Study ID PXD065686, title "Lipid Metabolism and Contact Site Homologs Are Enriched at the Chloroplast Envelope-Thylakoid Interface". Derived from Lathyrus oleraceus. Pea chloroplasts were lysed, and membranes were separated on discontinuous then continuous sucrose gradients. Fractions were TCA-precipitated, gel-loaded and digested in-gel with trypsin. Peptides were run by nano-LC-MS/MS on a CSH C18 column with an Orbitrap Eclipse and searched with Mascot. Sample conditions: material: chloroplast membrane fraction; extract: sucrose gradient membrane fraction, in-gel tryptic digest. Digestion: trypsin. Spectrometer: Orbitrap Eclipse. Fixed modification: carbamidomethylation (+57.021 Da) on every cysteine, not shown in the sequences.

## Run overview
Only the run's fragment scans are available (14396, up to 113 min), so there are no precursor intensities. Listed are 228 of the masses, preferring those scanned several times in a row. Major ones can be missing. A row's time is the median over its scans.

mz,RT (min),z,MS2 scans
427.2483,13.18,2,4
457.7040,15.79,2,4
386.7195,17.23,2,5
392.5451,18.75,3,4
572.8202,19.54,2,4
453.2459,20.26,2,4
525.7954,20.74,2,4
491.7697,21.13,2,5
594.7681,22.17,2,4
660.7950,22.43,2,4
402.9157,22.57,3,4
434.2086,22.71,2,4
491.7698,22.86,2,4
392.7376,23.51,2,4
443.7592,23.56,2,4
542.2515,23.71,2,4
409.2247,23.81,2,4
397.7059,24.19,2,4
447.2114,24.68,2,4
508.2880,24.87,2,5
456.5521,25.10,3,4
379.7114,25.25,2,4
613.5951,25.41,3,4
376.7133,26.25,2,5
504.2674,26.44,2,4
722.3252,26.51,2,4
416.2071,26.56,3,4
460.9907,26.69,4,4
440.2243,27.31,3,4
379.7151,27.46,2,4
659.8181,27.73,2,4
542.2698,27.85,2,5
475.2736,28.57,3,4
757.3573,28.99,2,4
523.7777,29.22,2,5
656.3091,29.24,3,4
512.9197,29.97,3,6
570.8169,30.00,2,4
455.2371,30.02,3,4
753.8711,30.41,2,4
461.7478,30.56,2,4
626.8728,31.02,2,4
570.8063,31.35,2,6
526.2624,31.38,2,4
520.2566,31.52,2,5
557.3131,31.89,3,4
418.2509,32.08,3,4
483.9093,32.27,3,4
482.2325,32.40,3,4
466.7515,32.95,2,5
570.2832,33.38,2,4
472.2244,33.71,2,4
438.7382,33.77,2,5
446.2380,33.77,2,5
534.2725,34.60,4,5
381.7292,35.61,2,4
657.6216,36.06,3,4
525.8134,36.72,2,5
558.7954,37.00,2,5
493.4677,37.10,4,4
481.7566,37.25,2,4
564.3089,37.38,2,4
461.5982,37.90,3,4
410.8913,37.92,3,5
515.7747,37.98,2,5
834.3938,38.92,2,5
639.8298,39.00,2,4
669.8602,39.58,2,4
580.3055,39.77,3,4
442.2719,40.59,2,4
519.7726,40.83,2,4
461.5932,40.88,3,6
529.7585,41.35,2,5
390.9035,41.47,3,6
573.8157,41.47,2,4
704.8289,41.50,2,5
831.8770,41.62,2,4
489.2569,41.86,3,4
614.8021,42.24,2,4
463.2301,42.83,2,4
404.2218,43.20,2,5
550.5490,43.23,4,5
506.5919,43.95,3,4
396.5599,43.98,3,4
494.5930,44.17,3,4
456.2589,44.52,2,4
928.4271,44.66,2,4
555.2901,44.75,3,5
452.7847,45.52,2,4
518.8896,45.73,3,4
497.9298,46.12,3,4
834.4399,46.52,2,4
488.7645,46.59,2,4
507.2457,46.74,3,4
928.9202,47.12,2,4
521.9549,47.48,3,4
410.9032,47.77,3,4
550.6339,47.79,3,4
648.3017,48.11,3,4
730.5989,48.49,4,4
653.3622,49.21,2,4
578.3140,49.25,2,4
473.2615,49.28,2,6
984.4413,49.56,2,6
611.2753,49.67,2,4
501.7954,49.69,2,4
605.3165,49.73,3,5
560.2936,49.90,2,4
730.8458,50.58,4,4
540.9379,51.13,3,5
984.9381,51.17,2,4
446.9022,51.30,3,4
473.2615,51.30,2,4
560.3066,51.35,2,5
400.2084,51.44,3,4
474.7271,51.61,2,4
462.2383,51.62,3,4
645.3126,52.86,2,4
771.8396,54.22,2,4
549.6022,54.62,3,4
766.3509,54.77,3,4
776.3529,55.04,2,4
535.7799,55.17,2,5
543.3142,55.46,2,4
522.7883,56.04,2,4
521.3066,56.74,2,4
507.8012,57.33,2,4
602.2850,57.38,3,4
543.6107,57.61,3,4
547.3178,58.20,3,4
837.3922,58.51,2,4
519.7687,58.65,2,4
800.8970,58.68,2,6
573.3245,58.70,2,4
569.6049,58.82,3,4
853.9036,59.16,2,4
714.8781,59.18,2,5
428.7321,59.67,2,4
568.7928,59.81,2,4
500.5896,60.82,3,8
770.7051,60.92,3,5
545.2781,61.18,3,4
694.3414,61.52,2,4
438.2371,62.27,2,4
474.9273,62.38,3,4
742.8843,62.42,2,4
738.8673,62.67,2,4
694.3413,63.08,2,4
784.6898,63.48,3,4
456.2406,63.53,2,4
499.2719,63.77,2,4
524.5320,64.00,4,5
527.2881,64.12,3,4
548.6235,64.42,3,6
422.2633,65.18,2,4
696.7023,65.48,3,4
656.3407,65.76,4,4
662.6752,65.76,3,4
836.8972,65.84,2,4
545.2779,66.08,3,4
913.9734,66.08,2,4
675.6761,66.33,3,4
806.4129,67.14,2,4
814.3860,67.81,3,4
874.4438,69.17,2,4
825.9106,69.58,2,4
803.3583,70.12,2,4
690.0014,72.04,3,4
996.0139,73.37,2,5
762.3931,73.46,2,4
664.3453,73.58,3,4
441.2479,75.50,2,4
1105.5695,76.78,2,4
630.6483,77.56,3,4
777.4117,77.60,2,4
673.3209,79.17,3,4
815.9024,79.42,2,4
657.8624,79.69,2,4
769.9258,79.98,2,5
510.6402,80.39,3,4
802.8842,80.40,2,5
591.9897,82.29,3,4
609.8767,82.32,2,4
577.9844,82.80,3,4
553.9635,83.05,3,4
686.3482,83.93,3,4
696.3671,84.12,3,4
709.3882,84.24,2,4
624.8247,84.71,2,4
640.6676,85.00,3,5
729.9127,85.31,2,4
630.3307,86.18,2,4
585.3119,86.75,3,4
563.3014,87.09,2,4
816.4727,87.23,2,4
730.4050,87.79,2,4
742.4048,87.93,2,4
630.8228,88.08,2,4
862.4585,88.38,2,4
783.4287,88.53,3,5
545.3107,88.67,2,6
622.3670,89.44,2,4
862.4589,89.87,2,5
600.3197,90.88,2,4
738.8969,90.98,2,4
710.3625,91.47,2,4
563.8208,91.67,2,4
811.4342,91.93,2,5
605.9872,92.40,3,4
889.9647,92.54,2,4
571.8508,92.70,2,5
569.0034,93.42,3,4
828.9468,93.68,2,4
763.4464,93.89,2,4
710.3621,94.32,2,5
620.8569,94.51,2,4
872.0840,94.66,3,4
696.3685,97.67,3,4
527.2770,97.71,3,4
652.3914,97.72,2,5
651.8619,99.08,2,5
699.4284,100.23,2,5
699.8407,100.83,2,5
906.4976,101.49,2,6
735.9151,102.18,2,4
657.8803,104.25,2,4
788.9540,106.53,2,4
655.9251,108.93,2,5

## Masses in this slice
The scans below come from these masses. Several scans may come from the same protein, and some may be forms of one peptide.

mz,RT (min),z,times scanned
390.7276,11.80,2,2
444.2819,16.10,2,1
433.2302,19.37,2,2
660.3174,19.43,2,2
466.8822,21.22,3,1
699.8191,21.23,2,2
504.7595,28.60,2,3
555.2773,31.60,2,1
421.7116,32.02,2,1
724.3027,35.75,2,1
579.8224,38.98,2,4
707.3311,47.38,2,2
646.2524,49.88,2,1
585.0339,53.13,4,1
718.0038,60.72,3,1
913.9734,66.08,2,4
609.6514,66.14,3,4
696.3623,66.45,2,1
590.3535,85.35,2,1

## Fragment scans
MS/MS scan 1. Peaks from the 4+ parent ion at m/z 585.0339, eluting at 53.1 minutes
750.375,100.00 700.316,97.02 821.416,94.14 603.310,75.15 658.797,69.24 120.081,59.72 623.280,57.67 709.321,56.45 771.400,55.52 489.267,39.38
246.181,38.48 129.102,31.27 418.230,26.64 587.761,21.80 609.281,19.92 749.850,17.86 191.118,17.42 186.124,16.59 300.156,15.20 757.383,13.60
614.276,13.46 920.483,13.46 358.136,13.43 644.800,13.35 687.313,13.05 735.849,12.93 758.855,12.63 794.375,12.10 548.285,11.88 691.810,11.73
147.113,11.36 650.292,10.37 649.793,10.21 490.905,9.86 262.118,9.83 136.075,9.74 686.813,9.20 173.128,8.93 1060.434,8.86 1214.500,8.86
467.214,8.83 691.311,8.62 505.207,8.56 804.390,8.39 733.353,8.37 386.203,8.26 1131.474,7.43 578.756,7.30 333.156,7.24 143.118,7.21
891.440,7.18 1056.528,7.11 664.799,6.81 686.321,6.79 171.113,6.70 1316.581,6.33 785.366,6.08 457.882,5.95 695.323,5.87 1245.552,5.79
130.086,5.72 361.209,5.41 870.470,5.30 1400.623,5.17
ID: GKYDLDHNSSGAATVAFNAGDVK
Confidence: 0.99
Peak assignments:
Imm-F	120.081
y1-H2O	129.102
y1-NH3	130.086
Imm-Y	136.075
internal VA-CO	143.118
y1	147.113
internal VA	171.113
b2	186.124
y2	246.181
internal FN	262.118
internal AFN	333.156
internal NAGD	358.136
y3	361.209
y4	418.230
y5	489.267
b11-H2O^2	578.756
b11^2	587.761
y6	603.310
b12-H2O^2	614.276
b12^2	623.280
b13-H2O^2	649.793
b13-H2O^2 isotope	650.292
b13^2	658.797
b14-H2O^2	700.316
b14^2	709.321
y7-NH3	733.353
b15-H2O^2	749.850
y7	750.375
b15^2	758.855
b16-H2O^2	785.366
b16^2	794.375
y8-NH3	804.390
y8	821.416
y9	920.483
b12	1245.552
b13	1316.581

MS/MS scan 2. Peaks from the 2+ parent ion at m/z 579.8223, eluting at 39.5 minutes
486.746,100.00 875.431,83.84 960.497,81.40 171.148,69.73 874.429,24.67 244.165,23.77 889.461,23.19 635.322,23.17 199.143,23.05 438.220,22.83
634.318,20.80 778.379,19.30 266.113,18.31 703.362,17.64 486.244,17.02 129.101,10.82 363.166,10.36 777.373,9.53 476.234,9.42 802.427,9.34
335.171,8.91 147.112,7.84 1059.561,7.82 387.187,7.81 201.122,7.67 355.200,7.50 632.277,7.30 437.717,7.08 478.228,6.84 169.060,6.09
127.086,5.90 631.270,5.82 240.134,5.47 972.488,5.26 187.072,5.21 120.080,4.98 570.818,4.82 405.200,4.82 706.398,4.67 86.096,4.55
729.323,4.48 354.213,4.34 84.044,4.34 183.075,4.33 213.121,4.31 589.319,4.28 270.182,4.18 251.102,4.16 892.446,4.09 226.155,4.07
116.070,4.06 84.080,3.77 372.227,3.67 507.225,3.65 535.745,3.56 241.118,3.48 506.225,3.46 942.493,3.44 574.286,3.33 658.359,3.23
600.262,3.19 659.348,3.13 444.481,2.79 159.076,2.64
ID: VVASVNLAEEK
Confidence: 0.99
Peak assignments:
Imm-E-H2O	84.044
Imm-K-NH3	84.080
Imm-L/I	86.096
y1-H2O	129.101
y1	147.112
a2	171.148
b2	199.143
b3	270.182
y3-H2O	387.187
y3	405.200
y4	476.234
p-H2O^2	570.818
y5	589.319
y6	703.362
y7	802.427
y8	889.461
y9-H2O	942.493
y9	960.497
y10	1059.561

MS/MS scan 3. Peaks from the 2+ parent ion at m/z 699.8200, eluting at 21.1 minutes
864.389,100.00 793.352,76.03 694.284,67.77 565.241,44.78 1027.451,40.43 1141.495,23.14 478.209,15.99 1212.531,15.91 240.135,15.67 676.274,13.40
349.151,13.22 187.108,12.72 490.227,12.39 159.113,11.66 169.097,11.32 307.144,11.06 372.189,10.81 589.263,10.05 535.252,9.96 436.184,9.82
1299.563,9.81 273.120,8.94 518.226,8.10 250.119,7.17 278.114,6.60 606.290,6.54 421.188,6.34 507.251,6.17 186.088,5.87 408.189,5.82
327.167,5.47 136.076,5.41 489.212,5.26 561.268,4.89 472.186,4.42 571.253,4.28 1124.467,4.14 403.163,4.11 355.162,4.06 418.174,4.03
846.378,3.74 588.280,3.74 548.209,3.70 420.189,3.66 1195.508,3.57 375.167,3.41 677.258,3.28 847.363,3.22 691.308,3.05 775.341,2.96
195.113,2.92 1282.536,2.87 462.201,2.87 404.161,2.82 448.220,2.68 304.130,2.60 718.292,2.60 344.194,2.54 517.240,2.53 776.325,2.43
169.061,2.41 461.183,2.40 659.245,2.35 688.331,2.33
ID: VSANYAVESGNCK
Confidence: 0.99
Peak assignments:
Imm-Y	136.076
a2	159.113
b2-H2O	169.097
internal AN	186.088
b2	187.108
b3-H2O	240.135
internal NY-CO	250.119
internal SAN	273.120
internal NY	278.114
y2	307.144
a4	344.194
internal ANY	349.151
b4-NH3	355.162
b4	372.189
y3-NH3	404.161
internal ANYA	420.189
y3	421.188
internal SANY	436.184
internal NYAV	448.220
y4-NH3	461.183
y4	478.209
b5-H2O	517.240
b5-NH3	518.226
b5	535.252
y5-NH3	548.209
y5	565.241
y10^2	571.253
b6-H2O	588.280
b6-NH3	589.263
b6	606.290
y6-H2O	676.274
y6-NH3	677.258
b7-NH3	688.331
p-NH3^2	691.308
y6	694.284
y7-H2O	775.341
y7-NH3	776.325
y7	793.352
y8-H2O	846.378
y8-NH3	847.363
y8	864.389
y9	1027.451
y10-NH3	1124.467
y10	1141.495
y11-NH3	1195.508
y11	1212.531
y12-NH3	1282.536
y12	1299.563

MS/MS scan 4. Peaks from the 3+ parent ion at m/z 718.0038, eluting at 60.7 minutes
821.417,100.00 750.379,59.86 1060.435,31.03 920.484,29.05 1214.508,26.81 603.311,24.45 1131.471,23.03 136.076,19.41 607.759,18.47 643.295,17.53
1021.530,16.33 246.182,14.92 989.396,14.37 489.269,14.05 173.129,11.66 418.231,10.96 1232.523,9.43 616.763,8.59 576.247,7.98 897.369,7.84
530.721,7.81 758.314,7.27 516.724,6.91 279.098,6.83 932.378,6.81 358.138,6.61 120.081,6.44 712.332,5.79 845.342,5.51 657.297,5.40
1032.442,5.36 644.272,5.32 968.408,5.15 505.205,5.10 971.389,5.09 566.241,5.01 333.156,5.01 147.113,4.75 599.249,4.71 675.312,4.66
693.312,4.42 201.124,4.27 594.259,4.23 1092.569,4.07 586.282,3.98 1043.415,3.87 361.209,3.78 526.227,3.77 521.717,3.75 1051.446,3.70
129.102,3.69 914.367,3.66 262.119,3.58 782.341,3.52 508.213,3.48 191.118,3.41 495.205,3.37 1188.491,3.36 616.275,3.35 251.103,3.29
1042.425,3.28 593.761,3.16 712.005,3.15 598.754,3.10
Against scan 1, this peptide measures about 185.12 Da lighter. Shared peaks include scan 1's y2, y3, y4, y5, y6, y7, y8 and y9. Moved by the same mass, divided by the ion's charge: scan 1's b11^2 to 495.205 (b9^2 here), b12 to 1060.435 (b10 here), b12^2 to 530.721 (b10^2 here), b13 to 1131.471 (b11 here), b13^2 to 566.241 (b11^2 here).
ID: YDLDHNSSGAATVAFNAGDVK
Confidence: 0.99
Peak assignments:
Imm-F	120.081
y1-H2O	129.102
Imm-Y	136.076
y1	147.113
internal TV-CO	173.129
internal TV	201.124
y2	246.182
a2	251.103
internal FN	262.119
b2	279.098
internal AFN	333.156
internal NAGD	358.138
y3	361.209
y4	418.231
y5	489.269
b9^2	495.205
b10-H2O^2	521.717
b10^2	530.721
b11^2	566.241
y6-NH3	586.282
y6	603.311
b12-H2O^2	607.759
a5	616.275
b12^2	616.763
b5	644.272
b13-H2O^2	657.297
p-H2O^3	712.005
p-NH3^3	712.332
y7	750.379
b6	758.314
y8	821.417
b7	845.342
b8-H2O	914.367
y9	920.484
b8	932.378
b9-H2O	971.389
b9	989.396
y10	1021.530
a10	1032.442
b10-H2O	1042.425
b10-NH3	1043.415
b10	1060.435
y11	1092.569
b11	1131.471
b12-H2O	1214.508
b12	1232.523

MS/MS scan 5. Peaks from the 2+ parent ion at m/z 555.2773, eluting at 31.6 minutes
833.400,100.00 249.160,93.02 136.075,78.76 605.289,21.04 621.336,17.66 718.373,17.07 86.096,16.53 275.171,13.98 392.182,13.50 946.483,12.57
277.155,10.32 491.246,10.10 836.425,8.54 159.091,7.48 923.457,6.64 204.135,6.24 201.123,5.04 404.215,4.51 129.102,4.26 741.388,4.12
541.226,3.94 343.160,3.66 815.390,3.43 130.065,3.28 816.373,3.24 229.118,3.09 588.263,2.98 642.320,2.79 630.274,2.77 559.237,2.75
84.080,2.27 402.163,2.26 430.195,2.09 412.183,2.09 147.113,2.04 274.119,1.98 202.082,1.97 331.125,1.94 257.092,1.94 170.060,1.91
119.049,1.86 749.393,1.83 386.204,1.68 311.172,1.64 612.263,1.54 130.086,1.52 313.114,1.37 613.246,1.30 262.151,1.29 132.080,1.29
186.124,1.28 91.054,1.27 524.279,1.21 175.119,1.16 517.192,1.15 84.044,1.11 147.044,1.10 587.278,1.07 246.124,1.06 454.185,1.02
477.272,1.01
ID: YIDINSEAGK
Confidence: 0.99
Peak assignments:
Imm-E-H2O	84.044
Imm-K-NH3	84.080
Imm-L/I	86.096
y1-H2O	129.102
y1-NH3	130.086
Imm-Y	136.075
y1	147.113
y2-H2O	186.124
internal ID-CO	201.123
internal NS	202.082
y2	204.135
internal ID	229.118
y5^2	246.124
a2	249.160
y3	275.171
b2	277.155
internal NSE-H2O	313.114
internal NSE	331.125
internal DIN	343.160
y4-H2O	386.204
b3	392.182
internal NSEA	402.163
y4	404.215
internal DINS	430.195
y5	491.246
y6-H2O	587.278
y6-NH3	588.263
y6	605.289
y7	718.373
y8-H2O	815.390
y8-NH3	816.373
y8	833.400
y9	946.483

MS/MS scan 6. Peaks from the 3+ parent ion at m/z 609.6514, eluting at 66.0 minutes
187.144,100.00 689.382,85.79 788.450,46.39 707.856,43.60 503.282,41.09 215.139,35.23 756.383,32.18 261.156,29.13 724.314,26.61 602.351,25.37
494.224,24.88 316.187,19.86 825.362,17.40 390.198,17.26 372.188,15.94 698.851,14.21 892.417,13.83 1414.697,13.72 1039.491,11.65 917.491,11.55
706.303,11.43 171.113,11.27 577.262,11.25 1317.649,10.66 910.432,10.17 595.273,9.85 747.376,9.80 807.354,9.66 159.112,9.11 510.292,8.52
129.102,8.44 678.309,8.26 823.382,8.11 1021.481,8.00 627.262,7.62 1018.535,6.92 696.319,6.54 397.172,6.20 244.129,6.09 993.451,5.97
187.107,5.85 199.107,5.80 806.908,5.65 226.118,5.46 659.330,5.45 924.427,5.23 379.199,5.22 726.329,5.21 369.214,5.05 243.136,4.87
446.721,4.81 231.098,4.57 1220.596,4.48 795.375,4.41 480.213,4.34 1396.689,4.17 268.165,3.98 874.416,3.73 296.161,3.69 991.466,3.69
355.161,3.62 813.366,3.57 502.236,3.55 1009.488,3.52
ID: TITPPPSDTEVSVLENK
Confidence: 0.99
Peak assignments:
y1-H2O	129.102
internal VS-CO	159.112
internal TP-CO	171.113
internal VS	187.107
a2	187.144
internal TP	199.107
b2	215.139
internal TE	231.098
y4-H2O^2	243.136
y2-NH3	244.129
y2	261.156
internal TPP	296.161
b3	316.187
y3-H2O	372.188
internal PPPS	379.199
y3	390.198
internal PPSD	397.172
internal PPPSD	494.224
y4	503.282
b5	510.292
internal PPPSDT	595.273
y5	602.351
internal PPSDTE	627.262
y12^2	659.330
y6	689.382
y13-H2O^2	698.851
y13^2	707.856
y14-H2O^2	747.376
y14^2	756.383
y7	788.450
y15^2	806.908
y8	917.491
y9	1018.535
b10-H2O	1021.481
b10	1039.491
y11	1220.596
y12	1317.649
y13-H2O	1396.689
y13	1414.697

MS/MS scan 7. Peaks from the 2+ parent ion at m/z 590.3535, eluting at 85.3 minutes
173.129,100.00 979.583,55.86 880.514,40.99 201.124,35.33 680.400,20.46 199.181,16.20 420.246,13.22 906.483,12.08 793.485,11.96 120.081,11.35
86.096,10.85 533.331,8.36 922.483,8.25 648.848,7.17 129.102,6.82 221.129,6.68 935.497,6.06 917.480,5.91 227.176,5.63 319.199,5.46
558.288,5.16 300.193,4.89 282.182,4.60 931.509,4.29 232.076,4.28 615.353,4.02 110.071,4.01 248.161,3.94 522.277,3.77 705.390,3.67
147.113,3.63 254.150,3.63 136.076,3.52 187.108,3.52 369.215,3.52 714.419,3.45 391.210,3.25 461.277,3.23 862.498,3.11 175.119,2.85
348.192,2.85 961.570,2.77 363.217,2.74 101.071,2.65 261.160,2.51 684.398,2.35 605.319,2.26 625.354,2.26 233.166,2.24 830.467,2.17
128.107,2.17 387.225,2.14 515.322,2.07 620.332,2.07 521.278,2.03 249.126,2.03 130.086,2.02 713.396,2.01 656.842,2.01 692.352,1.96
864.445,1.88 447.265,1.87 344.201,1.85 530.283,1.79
ID: TVVSLFLTATK
Confidence: 0.99
Peak assignments:
Imm-L/I	86.096
Imm-F	120.081
y1-H2O	129.102
y1-NH3	130.086
y1	147.113
a2	173.129
internal VS	187.108
b2	201.124
internal LF-CO	233.166
y2	248.161
internal LF	261.160
b3-H2O	282.182
b3	300.193
y3	319.199
internal SLF	348.192
b4-H2O	369.215
b4	387.225
y4	420.246
internal VSLF	447.265
internal SLFL	461.277
y5-H2O	515.322
y5	533.331
y6	680.400
y7	793.485
y8-H2O	862.498
y8	880.514
y9-H2O	961.570
y9	979.583

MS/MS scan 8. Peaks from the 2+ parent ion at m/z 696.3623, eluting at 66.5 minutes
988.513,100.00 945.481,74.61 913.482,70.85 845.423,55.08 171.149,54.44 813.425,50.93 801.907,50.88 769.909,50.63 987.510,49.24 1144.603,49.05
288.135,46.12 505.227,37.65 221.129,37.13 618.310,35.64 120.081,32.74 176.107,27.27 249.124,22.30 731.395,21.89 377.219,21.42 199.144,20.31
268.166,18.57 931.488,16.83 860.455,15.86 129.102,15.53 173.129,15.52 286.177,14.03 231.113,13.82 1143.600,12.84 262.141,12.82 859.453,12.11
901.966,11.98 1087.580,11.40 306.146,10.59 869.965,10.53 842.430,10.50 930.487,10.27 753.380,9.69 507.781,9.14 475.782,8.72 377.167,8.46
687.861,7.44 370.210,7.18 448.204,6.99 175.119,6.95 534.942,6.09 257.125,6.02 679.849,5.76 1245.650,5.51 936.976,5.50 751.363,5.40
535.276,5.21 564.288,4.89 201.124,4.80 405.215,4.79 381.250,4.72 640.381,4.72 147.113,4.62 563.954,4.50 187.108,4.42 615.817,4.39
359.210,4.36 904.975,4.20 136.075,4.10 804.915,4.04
ID: FTGVGAQILGADDK
Confidence: 0.99
Peak assignments:
Imm-F	120.081
y1-H2O	129.102
y1	147.113
a2	221.129
b2-H2O	231.113
b2	249.124
internal GAQ	257.125
y2	262.141
b3-H2O	288.135
b3	306.146
internal GAQI	370.210
y3	377.167
a4	377.219
b4	405.215
y4	448.204
y5	505.227
y11-NH3^2	535.276
y6	618.310
y7	731.395
y8-NH3	842.430
y8	859.453
y9	930.487
y10	987.510
y12	1143.600

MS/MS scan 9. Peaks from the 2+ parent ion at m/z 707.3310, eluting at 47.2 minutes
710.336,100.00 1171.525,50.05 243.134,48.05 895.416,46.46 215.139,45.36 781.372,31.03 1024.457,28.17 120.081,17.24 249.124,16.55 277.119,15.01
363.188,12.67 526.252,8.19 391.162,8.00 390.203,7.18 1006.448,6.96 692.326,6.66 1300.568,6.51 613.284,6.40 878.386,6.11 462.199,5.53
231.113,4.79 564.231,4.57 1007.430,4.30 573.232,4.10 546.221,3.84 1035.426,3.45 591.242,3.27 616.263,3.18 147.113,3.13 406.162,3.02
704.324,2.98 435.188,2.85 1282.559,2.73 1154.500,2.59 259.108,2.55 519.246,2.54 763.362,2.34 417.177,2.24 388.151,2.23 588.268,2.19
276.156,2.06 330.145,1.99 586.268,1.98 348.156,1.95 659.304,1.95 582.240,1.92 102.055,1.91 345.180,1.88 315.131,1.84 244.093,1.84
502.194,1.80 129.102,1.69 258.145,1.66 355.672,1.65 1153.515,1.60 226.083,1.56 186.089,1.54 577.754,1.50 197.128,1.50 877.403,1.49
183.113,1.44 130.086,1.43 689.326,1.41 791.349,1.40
ID: IEFENAPSYSEK
Confidence: 0.99
Peak assignments:
Imm-E	102.055
Imm-F	120.081
y1-H2O	129.102
y1-NH3	130.086
y1	147.113
internal NA	186.089
a2	215.139
internal EN-H2O	226.083
b2	243.134
internal EN	244.093
internal EF-CO	249.124
y2-H2O	258.145
internal EF-H2O	259.108
y2	276.156
internal EF	277.119
internal ENA	315.131
internal PSY-H2O	330.145
y3-H2O	345.180
internal PSY	348.156
y6^2	355.672
y3	363.188
internal EFE-H2O	388.151
b3	390.203
internal FEN	391.162
internal EFE	406.162
internal PSYS	435.188
internal FENA	462.199
b4	519.246
y4	526.252
internal PSYSE	564.231
y10-NH3^2	577.754
y10^2	586.268
y5	613.284
b5-NH3	616.263
y6-H2O	692.326
b6	704.324
y6	710.336
y7-H2O	763.362
y7	781.372
y8-H2O	877.403
y8-NH3	878.386
y8	895.416
y9-H2O	1006.448
y9-NH3	1007.430
y9	1024.457
y10-H2O	1153.515
y10-NH3	1154.500
y10	1171.525
y11-H2O	1282.559
y11	1300.568

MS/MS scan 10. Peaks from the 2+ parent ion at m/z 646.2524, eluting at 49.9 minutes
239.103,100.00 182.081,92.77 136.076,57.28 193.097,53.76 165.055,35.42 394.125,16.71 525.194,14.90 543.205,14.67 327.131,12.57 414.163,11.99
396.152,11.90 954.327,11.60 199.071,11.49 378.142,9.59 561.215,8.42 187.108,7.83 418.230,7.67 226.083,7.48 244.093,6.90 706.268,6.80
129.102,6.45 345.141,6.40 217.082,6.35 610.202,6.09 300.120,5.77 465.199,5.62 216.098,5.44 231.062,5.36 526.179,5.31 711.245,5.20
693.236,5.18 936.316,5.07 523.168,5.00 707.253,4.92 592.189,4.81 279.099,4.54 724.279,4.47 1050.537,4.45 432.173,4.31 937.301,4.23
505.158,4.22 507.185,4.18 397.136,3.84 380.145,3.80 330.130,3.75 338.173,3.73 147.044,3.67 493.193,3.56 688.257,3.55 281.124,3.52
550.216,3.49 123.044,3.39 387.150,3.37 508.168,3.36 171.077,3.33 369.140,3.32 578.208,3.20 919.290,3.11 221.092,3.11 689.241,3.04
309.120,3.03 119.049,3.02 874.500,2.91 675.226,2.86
ID: ENTSEYDDVGY
Confidence: 0.99
Peak assignments:
Imm-Y	136.076
y1	182.081
internal SE-H2O	199.071
a2	216.098
internal SE	217.082
y2-H2O	221.092
b2-H2O	226.083
internal DD	231.062
y2	239.103
b2	244.093
internal YD	279.099
b3-H2O	327.131
internal DDV	330.130
y3	338.173
b3	345.141
internal SEY	380.145
internal DDVG	387.150
internal YDD	394.125
b4-H2O	414.163
b4	432.173
internal YDDV	493.193
internal EYDD	523.168
b5-H2O	543.205
y5-H2O	550.216
b5	561.215
b6-H2O	706.268
b6-NH3	707.253
b6	724.279
b8-H2O	936.316
b8-NH3	937.301
b8	954.327

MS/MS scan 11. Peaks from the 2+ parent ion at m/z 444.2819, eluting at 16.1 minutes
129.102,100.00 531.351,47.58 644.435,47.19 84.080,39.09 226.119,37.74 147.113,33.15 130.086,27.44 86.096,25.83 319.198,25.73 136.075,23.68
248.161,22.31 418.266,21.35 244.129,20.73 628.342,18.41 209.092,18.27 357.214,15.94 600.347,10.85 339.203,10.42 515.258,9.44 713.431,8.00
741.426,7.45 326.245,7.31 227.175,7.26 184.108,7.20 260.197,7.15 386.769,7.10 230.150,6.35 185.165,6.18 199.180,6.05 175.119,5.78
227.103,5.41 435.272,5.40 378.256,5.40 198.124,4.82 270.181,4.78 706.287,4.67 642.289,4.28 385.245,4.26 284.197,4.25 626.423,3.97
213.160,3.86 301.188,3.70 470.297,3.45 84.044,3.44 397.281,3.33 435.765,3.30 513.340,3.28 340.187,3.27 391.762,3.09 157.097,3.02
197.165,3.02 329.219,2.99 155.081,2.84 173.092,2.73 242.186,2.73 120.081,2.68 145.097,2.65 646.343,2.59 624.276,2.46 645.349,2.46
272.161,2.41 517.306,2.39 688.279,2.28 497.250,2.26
ID: DKIIVATK
Confidence: 0.99
Peak assignments:
Imm-K-NH3	84.080
Imm-L/I	86.096
y1-H2O	129.102
y1-NH3	130.086
internal AT-CO	145.097
y1	147.113
internal AT-H2O	155.081
internal AT	173.092
internal IV-CO	185.165
internal II-CO	199.180
internal IV	213.160
b2-H2O	226.119
b2-NH3	227.103
internal II	227.175
y2-H2O	230.150
internal KI	242.186
b2	244.129
y2	248.161
internal VAT	272.161
internal IVA	284.197
y3-H2O	301.188
y3	319.198
internal IIV	326.245
a3	329.219
b3-H2O	339.203
b3-NH3	340.187
b3	357.214
y7-NH3^2	378.256
internal IVAT	385.245
y7^2	386.769
internal IIVA	397.281
y4	418.266
p-NH3^2	435.765
b4	470.297
y5-H2O	513.340
y5	531.351
y6-H2O	626.423
y6	644.435

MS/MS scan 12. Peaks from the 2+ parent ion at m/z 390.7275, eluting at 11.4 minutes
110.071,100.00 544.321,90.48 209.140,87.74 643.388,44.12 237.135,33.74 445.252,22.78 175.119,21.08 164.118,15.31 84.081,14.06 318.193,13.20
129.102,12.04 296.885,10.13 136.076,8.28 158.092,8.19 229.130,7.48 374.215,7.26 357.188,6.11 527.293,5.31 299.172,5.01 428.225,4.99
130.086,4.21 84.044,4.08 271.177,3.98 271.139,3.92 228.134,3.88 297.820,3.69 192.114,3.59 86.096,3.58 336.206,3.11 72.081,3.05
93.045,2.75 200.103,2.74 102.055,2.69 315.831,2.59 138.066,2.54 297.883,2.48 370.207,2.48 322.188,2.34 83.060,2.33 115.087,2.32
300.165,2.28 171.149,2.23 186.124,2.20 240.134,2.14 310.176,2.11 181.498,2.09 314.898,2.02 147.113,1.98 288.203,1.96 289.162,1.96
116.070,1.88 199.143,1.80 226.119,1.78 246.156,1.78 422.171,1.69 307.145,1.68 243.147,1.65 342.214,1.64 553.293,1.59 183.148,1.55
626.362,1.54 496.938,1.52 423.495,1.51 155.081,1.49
ID: HVVAGAAR
Confidence: 0.99
Peak assignments:
Imm-V	72.081
Imm-H	110.071
y1-NH3	158.092
internal VV-CO	171.149
y1	175.119
internal VV	199.143
internal AGA	200.103
a2	209.140
internal VAG	228.134
y2-NH3	229.130
b2	237.135
y2	246.156
internal AGAA	271.139
internal VAGA	299.172
y3-NH3	300.165
b3-H2O	318.193
b3	336.206
y4-NH3	357.188
y4	374.215
y5-NH3	428.225
y5	445.252
y6-NH3	527.293
y6	544.321
y7-NH3	626.362
y7	643.388

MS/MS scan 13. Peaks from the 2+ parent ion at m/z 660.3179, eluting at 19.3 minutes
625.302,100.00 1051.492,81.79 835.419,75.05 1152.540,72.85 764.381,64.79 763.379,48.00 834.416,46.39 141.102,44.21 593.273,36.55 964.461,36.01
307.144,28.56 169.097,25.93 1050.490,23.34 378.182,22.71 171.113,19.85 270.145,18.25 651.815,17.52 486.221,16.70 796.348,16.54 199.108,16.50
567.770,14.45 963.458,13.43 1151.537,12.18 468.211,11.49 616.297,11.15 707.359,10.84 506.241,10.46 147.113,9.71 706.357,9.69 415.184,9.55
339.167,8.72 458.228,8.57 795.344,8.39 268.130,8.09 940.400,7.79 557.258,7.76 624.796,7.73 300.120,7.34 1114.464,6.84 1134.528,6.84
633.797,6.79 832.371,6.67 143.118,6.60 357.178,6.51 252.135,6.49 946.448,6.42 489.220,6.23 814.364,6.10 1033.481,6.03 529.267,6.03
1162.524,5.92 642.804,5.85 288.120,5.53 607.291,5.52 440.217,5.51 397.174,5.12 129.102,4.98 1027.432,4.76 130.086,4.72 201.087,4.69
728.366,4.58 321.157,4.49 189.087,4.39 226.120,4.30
ID: APTSEAGLSQACK
Confidence: 0.99
Peak assignments:
y1-H2O	129.102
y1-NH3	130.086
a2	141.102
internal GL-CO	143.118
y1	147.113
b2	169.097
internal GL	171.113
internal TS	189.087
internal PT	199.108
internal EA	201.087
b3-H2O	252.135
b3	270.145
internal SEA	288.120
y2	307.144
b4-H2O	339.167
b4	357.178
y3	378.182
internal PTSE	415.184
a5	458.228
b5-H2O	468.211
b5	486.221
y4	506.241
b6	557.258
y5	593.273
y12^2	624.796
y6	706.357
y7	763.379
y8	834.416
y9	963.458
y10	1050.490
y11	1151.537

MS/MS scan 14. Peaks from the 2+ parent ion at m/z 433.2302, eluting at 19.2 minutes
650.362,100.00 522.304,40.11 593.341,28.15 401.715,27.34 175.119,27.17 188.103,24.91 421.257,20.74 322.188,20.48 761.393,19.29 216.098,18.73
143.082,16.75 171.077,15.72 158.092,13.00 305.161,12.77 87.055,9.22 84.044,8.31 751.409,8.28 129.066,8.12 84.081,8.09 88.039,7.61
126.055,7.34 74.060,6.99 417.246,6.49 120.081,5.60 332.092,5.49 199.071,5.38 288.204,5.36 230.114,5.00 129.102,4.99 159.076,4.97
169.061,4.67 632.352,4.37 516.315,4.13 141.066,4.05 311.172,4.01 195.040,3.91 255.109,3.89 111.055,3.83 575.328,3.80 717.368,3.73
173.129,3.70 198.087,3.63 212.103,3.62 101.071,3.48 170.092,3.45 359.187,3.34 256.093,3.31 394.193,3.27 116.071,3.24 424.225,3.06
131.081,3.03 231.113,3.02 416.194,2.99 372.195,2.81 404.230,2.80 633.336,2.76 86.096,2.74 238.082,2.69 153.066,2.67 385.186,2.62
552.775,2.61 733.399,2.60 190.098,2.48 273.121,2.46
ID: NTGATVFR
Confidence: 0.99
Peak assignments:
Imm-T	74.060
a1	87.055
internal GA-CO	101.071
Imm-F	120.081
internal GA	129.066
internal TG-CO	131.081
internal TG-H2O	141.066
y1-NH3	158.092
internal TG	159.076
y1	175.119
a2	188.103
b2-H2O	198.087
b2-NH3	199.071
internal TGA-H2O	212.103
b2	216.098
internal TGA	230.114
b3-H2O	255.109
b3-NH3	256.093
b3	273.121
y2-NH3	305.161
y2	322.188
y3-NH3	404.230
y3	421.257
p-H2O^2	424.225
y4	522.304
y5-H2O	575.328
y5	593.341
y6-H2O	632.352
y6-NH3	633.336
y6	650.362
y7-H2O	733.399
y7	751.409

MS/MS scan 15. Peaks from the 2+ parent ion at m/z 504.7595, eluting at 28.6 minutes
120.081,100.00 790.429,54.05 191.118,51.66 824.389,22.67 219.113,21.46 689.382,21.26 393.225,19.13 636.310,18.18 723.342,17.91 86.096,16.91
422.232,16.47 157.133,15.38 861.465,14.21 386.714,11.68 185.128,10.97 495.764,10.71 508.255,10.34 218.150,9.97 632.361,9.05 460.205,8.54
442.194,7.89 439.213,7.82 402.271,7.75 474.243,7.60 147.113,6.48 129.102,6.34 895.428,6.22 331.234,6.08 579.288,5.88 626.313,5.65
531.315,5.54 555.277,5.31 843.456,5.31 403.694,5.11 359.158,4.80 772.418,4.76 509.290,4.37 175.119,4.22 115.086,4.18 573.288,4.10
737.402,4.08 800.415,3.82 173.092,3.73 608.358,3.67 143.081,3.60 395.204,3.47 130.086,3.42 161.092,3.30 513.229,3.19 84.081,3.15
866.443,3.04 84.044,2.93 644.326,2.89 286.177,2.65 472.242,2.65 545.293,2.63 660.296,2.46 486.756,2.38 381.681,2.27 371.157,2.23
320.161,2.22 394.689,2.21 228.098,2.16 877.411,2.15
ID: not identified

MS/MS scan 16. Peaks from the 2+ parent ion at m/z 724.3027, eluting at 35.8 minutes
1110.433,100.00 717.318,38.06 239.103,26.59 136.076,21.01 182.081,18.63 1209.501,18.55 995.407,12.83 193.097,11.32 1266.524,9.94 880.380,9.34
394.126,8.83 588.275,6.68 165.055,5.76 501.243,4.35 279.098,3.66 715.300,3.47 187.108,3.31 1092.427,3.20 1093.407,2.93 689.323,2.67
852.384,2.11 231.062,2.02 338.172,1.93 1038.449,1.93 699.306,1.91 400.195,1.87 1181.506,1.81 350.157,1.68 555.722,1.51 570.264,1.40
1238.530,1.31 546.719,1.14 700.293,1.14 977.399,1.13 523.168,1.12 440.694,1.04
Against scan 10, this peptide measures about 156.10 Da heavier. Recurring here: that scan's y1, y2 and y3. Moved by the same mass: that scan's b2 to 400.195 (b3 here), b3 to 501.243 (b4 here), b4 to 588.275 (b5 here), b5 to 717.318 (b6 here), b6 to 880.380 (b7 here).
ID: RENTSEYDDVGY
Confidence: 0.99
Peak assignments:
Imm-Y	136.076
y1	182.081
internal DD	231.062
y2	239.103
internal YD	279.098
y3	338.172
b6-H2O^2	350.157
internal YDD	394.126
b3	400.195
b7^2	440.694
b4	501.243
internal EYDD	523.168
b9-H2O^2	546.719
b9^2	555.722
b5-H2O	570.264
b5	588.275
a6	689.323
b6-H2O	699.306
b6-NH3	700.293
p-H2O^2	715.300
b6	717.318
a7	852.384
b7	880.380
b8-H2O	977.399
b8	995.407
b9-H2O	1092.427
b9-NH3	1093.407
b9	1110.433
a10	1181.506
b10	1209.501
a11	1238.530
b11	1266.524

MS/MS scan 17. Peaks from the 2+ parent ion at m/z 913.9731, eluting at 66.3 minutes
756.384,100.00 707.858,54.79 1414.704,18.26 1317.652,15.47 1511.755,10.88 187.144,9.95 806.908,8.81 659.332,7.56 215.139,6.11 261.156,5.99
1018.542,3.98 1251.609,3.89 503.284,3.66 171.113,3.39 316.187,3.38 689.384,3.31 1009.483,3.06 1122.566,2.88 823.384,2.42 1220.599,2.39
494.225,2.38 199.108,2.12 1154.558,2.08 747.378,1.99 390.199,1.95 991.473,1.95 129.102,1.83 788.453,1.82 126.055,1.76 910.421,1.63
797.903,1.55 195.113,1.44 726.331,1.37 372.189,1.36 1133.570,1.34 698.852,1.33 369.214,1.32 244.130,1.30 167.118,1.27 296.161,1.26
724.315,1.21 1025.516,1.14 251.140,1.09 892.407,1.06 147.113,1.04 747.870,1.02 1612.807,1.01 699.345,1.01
The same neutral mass as scan 6, in a different charge state and at about the same time. Recurring here: that scan's y9, y11, y12, y12^2, y13, y13^2, y14^2 and y15^2.
ID: TITPPPSDTEVSVLENK
Confidence: 0.99
Peak assignments:
y1-H2O	129.102
y1	147.113
internal PP-CO	167.118
internal TP-CO	171.113
a2	187.144
internal PP	195.113
internal TP	199.108
b2	215.139
y2-NH3	244.130
y2	261.156
internal TPP	296.161
b3	316.187
y3-H2O	372.189
y3	390.199
internal PPPSD	494.225
y4	503.284
y12^2	659.332
y6	689.384
y13-H2O^2	698.852
y13-NH3^2	699.345
y13^2	707.858
y14-H2O^2	747.378
y14-NH3^2	747.870
y14^2	756.384
y7	788.453
y15-H2O^2	797.903
y15^2	806.908
y9	1018.542
y10	1133.570
y11	1220.599
y12	1317.652
y13	1414.704
y14	1511.755
y15	1612.807

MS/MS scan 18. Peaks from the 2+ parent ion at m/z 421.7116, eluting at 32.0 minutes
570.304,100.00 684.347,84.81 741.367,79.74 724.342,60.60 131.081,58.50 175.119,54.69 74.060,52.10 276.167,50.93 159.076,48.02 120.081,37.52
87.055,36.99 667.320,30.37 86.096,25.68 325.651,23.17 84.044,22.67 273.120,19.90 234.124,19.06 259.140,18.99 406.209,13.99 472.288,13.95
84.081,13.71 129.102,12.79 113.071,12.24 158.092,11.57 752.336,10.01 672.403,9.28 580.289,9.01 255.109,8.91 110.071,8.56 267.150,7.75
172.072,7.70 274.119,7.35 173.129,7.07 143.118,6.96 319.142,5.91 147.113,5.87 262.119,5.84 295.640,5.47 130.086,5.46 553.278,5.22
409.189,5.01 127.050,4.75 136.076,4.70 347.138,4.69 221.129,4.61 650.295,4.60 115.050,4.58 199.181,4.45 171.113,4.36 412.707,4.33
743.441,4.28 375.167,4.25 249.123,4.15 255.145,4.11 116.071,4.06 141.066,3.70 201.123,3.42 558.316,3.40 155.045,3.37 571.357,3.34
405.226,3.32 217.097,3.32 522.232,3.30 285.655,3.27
ID: TGNFFTR
Confidence: 0.99
Peak assignments:
a1	74.060
Imm-N	87.055
Imm-F	120.081
a2	131.081
b2-H2O	141.066
y1-NH3	158.092
b2	159.076
internal GN	172.072
y1	175.119
internal FT-CO	221.129
internal NF-CO	234.124
internal FT	249.123
b3-H2O	255.109
y2-NH3	259.140
internal NF	262.119
b3	273.120
y2	276.167
y4^2	285.655
internal GNF	319.142
y3-H2O	405.226
y3-NH3	406.209
internal NFF	409.189
p-H2O^2	412.707
y4-NH3	553.278
y4	570.304
b6-H2O	650.295
y5-NH3	667.320
y5	684.347
y6-NH3	724.342
y6	741.367

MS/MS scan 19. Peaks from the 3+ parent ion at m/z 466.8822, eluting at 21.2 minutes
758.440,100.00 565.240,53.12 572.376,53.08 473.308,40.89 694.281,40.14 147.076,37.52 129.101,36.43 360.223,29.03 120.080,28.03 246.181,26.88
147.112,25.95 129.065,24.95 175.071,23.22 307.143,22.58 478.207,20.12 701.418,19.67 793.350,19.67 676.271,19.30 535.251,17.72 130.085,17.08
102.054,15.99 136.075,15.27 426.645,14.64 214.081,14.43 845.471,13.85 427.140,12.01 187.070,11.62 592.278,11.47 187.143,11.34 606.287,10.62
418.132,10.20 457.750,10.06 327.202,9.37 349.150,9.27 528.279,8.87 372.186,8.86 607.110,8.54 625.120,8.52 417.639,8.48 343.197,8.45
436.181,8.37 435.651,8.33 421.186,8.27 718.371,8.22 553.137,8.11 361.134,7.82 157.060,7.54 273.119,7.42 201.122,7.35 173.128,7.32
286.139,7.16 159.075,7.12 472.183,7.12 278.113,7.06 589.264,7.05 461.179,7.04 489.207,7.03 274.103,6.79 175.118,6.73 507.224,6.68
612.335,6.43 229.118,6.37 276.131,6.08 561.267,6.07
The same neutral mass as scan 3, at another charge and at about the same time. The peaks in common include that scan's b5, b6, y2, y3, y4, y5, y6 and y7.
ID: VSANYAVESGNCK
Confidence: 0.99
Peak assignments:
Imm-E	102.054
y1-H2O	129.101
y1-NH3	130.085
Imm-Y	136.075
y1	147.112
internal SAN	273.119
internal ESG	274.103
y2	307.143
internal ANY	349.150
b4	372.186
y3	421.186
internal SANY	436.181
y4-NH3	461.179
y4	478.207
b5	535.251
y5	565.240
b6-NH3	589.264
b6	606.287
y6-H2O	676.271
y6	694.281
y7	793.350
Further peaks fit a co-eluting peptide: SSGEVINVK, 2+, precursor 466.76. Ions: b2 175.071, y2 246.181, y3 360.223, b4 361.134, y4 473.308, y5 572.376, y6 701.418, y7 758.440, y8 845.471

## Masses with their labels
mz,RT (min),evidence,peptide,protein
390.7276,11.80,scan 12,HVVAGAAR,Uncharacterized protein (A0A9D4ZW25)
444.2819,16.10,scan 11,DKIIVATK,NADP-dependent oxidoreductase domain-containing protein (A0A9D4W998)
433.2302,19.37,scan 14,NTGATVFR,Beta-glucosidase-like sfr2 (A0A9D4X830)
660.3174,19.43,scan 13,APTSEAGLSQACK,Tocopherol cyclase (A0A9D5ACW0)
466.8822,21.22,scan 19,VSANYAVESGNCK,OEP24
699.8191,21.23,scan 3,VSANYAVESGNCK,OEP24
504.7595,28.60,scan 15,unassigned,-
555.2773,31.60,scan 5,YIDINSEAGK,NADP-dependent oxidoreductase domain-containing protein (A0A9D4W998)
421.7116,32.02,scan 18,TGNFFTR,GATA-type transcription activator N-terminal domain-containing protein (A0A9D4WP18)
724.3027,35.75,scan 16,RENTSEYDDVGY,Uncharacterized protein (A0A9D4ZW25)
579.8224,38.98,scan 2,VVASVNLAEEK,OEP24
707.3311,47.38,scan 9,IEFENAPSYSEK,Tocopherol cyclase (A0A9D5ACW0)
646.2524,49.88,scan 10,ENTSEYDDVGY,Uncharacterized protein (A0A9D4ZW25)
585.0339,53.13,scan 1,GKYDLDHNSSGAATVAFNAGDVK,OEP24
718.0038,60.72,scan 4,YDLDHNSSGAATVAFNAGDVK,OEP24
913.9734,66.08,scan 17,TITPPPSDTEVSVLENK,atpB
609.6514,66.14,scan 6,TITPPPSDTEVSVLENK,atpB
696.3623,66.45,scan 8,FTGVGAQILGADDK,Tocopherol cyclase (A0A9D5ACW0)
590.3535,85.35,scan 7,TVVSLFLTATK,Beta-glucosidase-like sfr2 (A0A9D4X830)

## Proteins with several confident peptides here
- Scans 1, 2, 3, 4 and 19: 4 peptides of Outer envelope pore protein 24, chloroplastic (OEP24, O49929). These scans cover residues 7-29, 111-123 and 188-198 of its 213 residues.
- Scans 5 and 11: 2 peptides of NADP-dependent oxidoreductase domain-containing protein (KIW84_063352, A0A9D4W998). These scans cover residues 139-146 and 309-318 of its 417 residues.
- Scans 7 and 14: 2 peptides of Beta-glucosidase-like sfr2 (KIW84_040807, A0A9D4X830). These scans cover residues 2-12 and 187-194 of its 630 residues.
- Scans 8, 9 and 13: 3 peptides of Tocopherol cyclase (KIW84_050747, A0A9D5ACW0). These scans cover residues 139-152, 285-296 and 399-411 of its 491 residues.
- Scans 10, 12 and 16: 3 peptides of Uncharacterized protein (KIW84_073813, A0A9D4ZW25). These scans cover residues 219-226 and 246-257 of its 257 residues.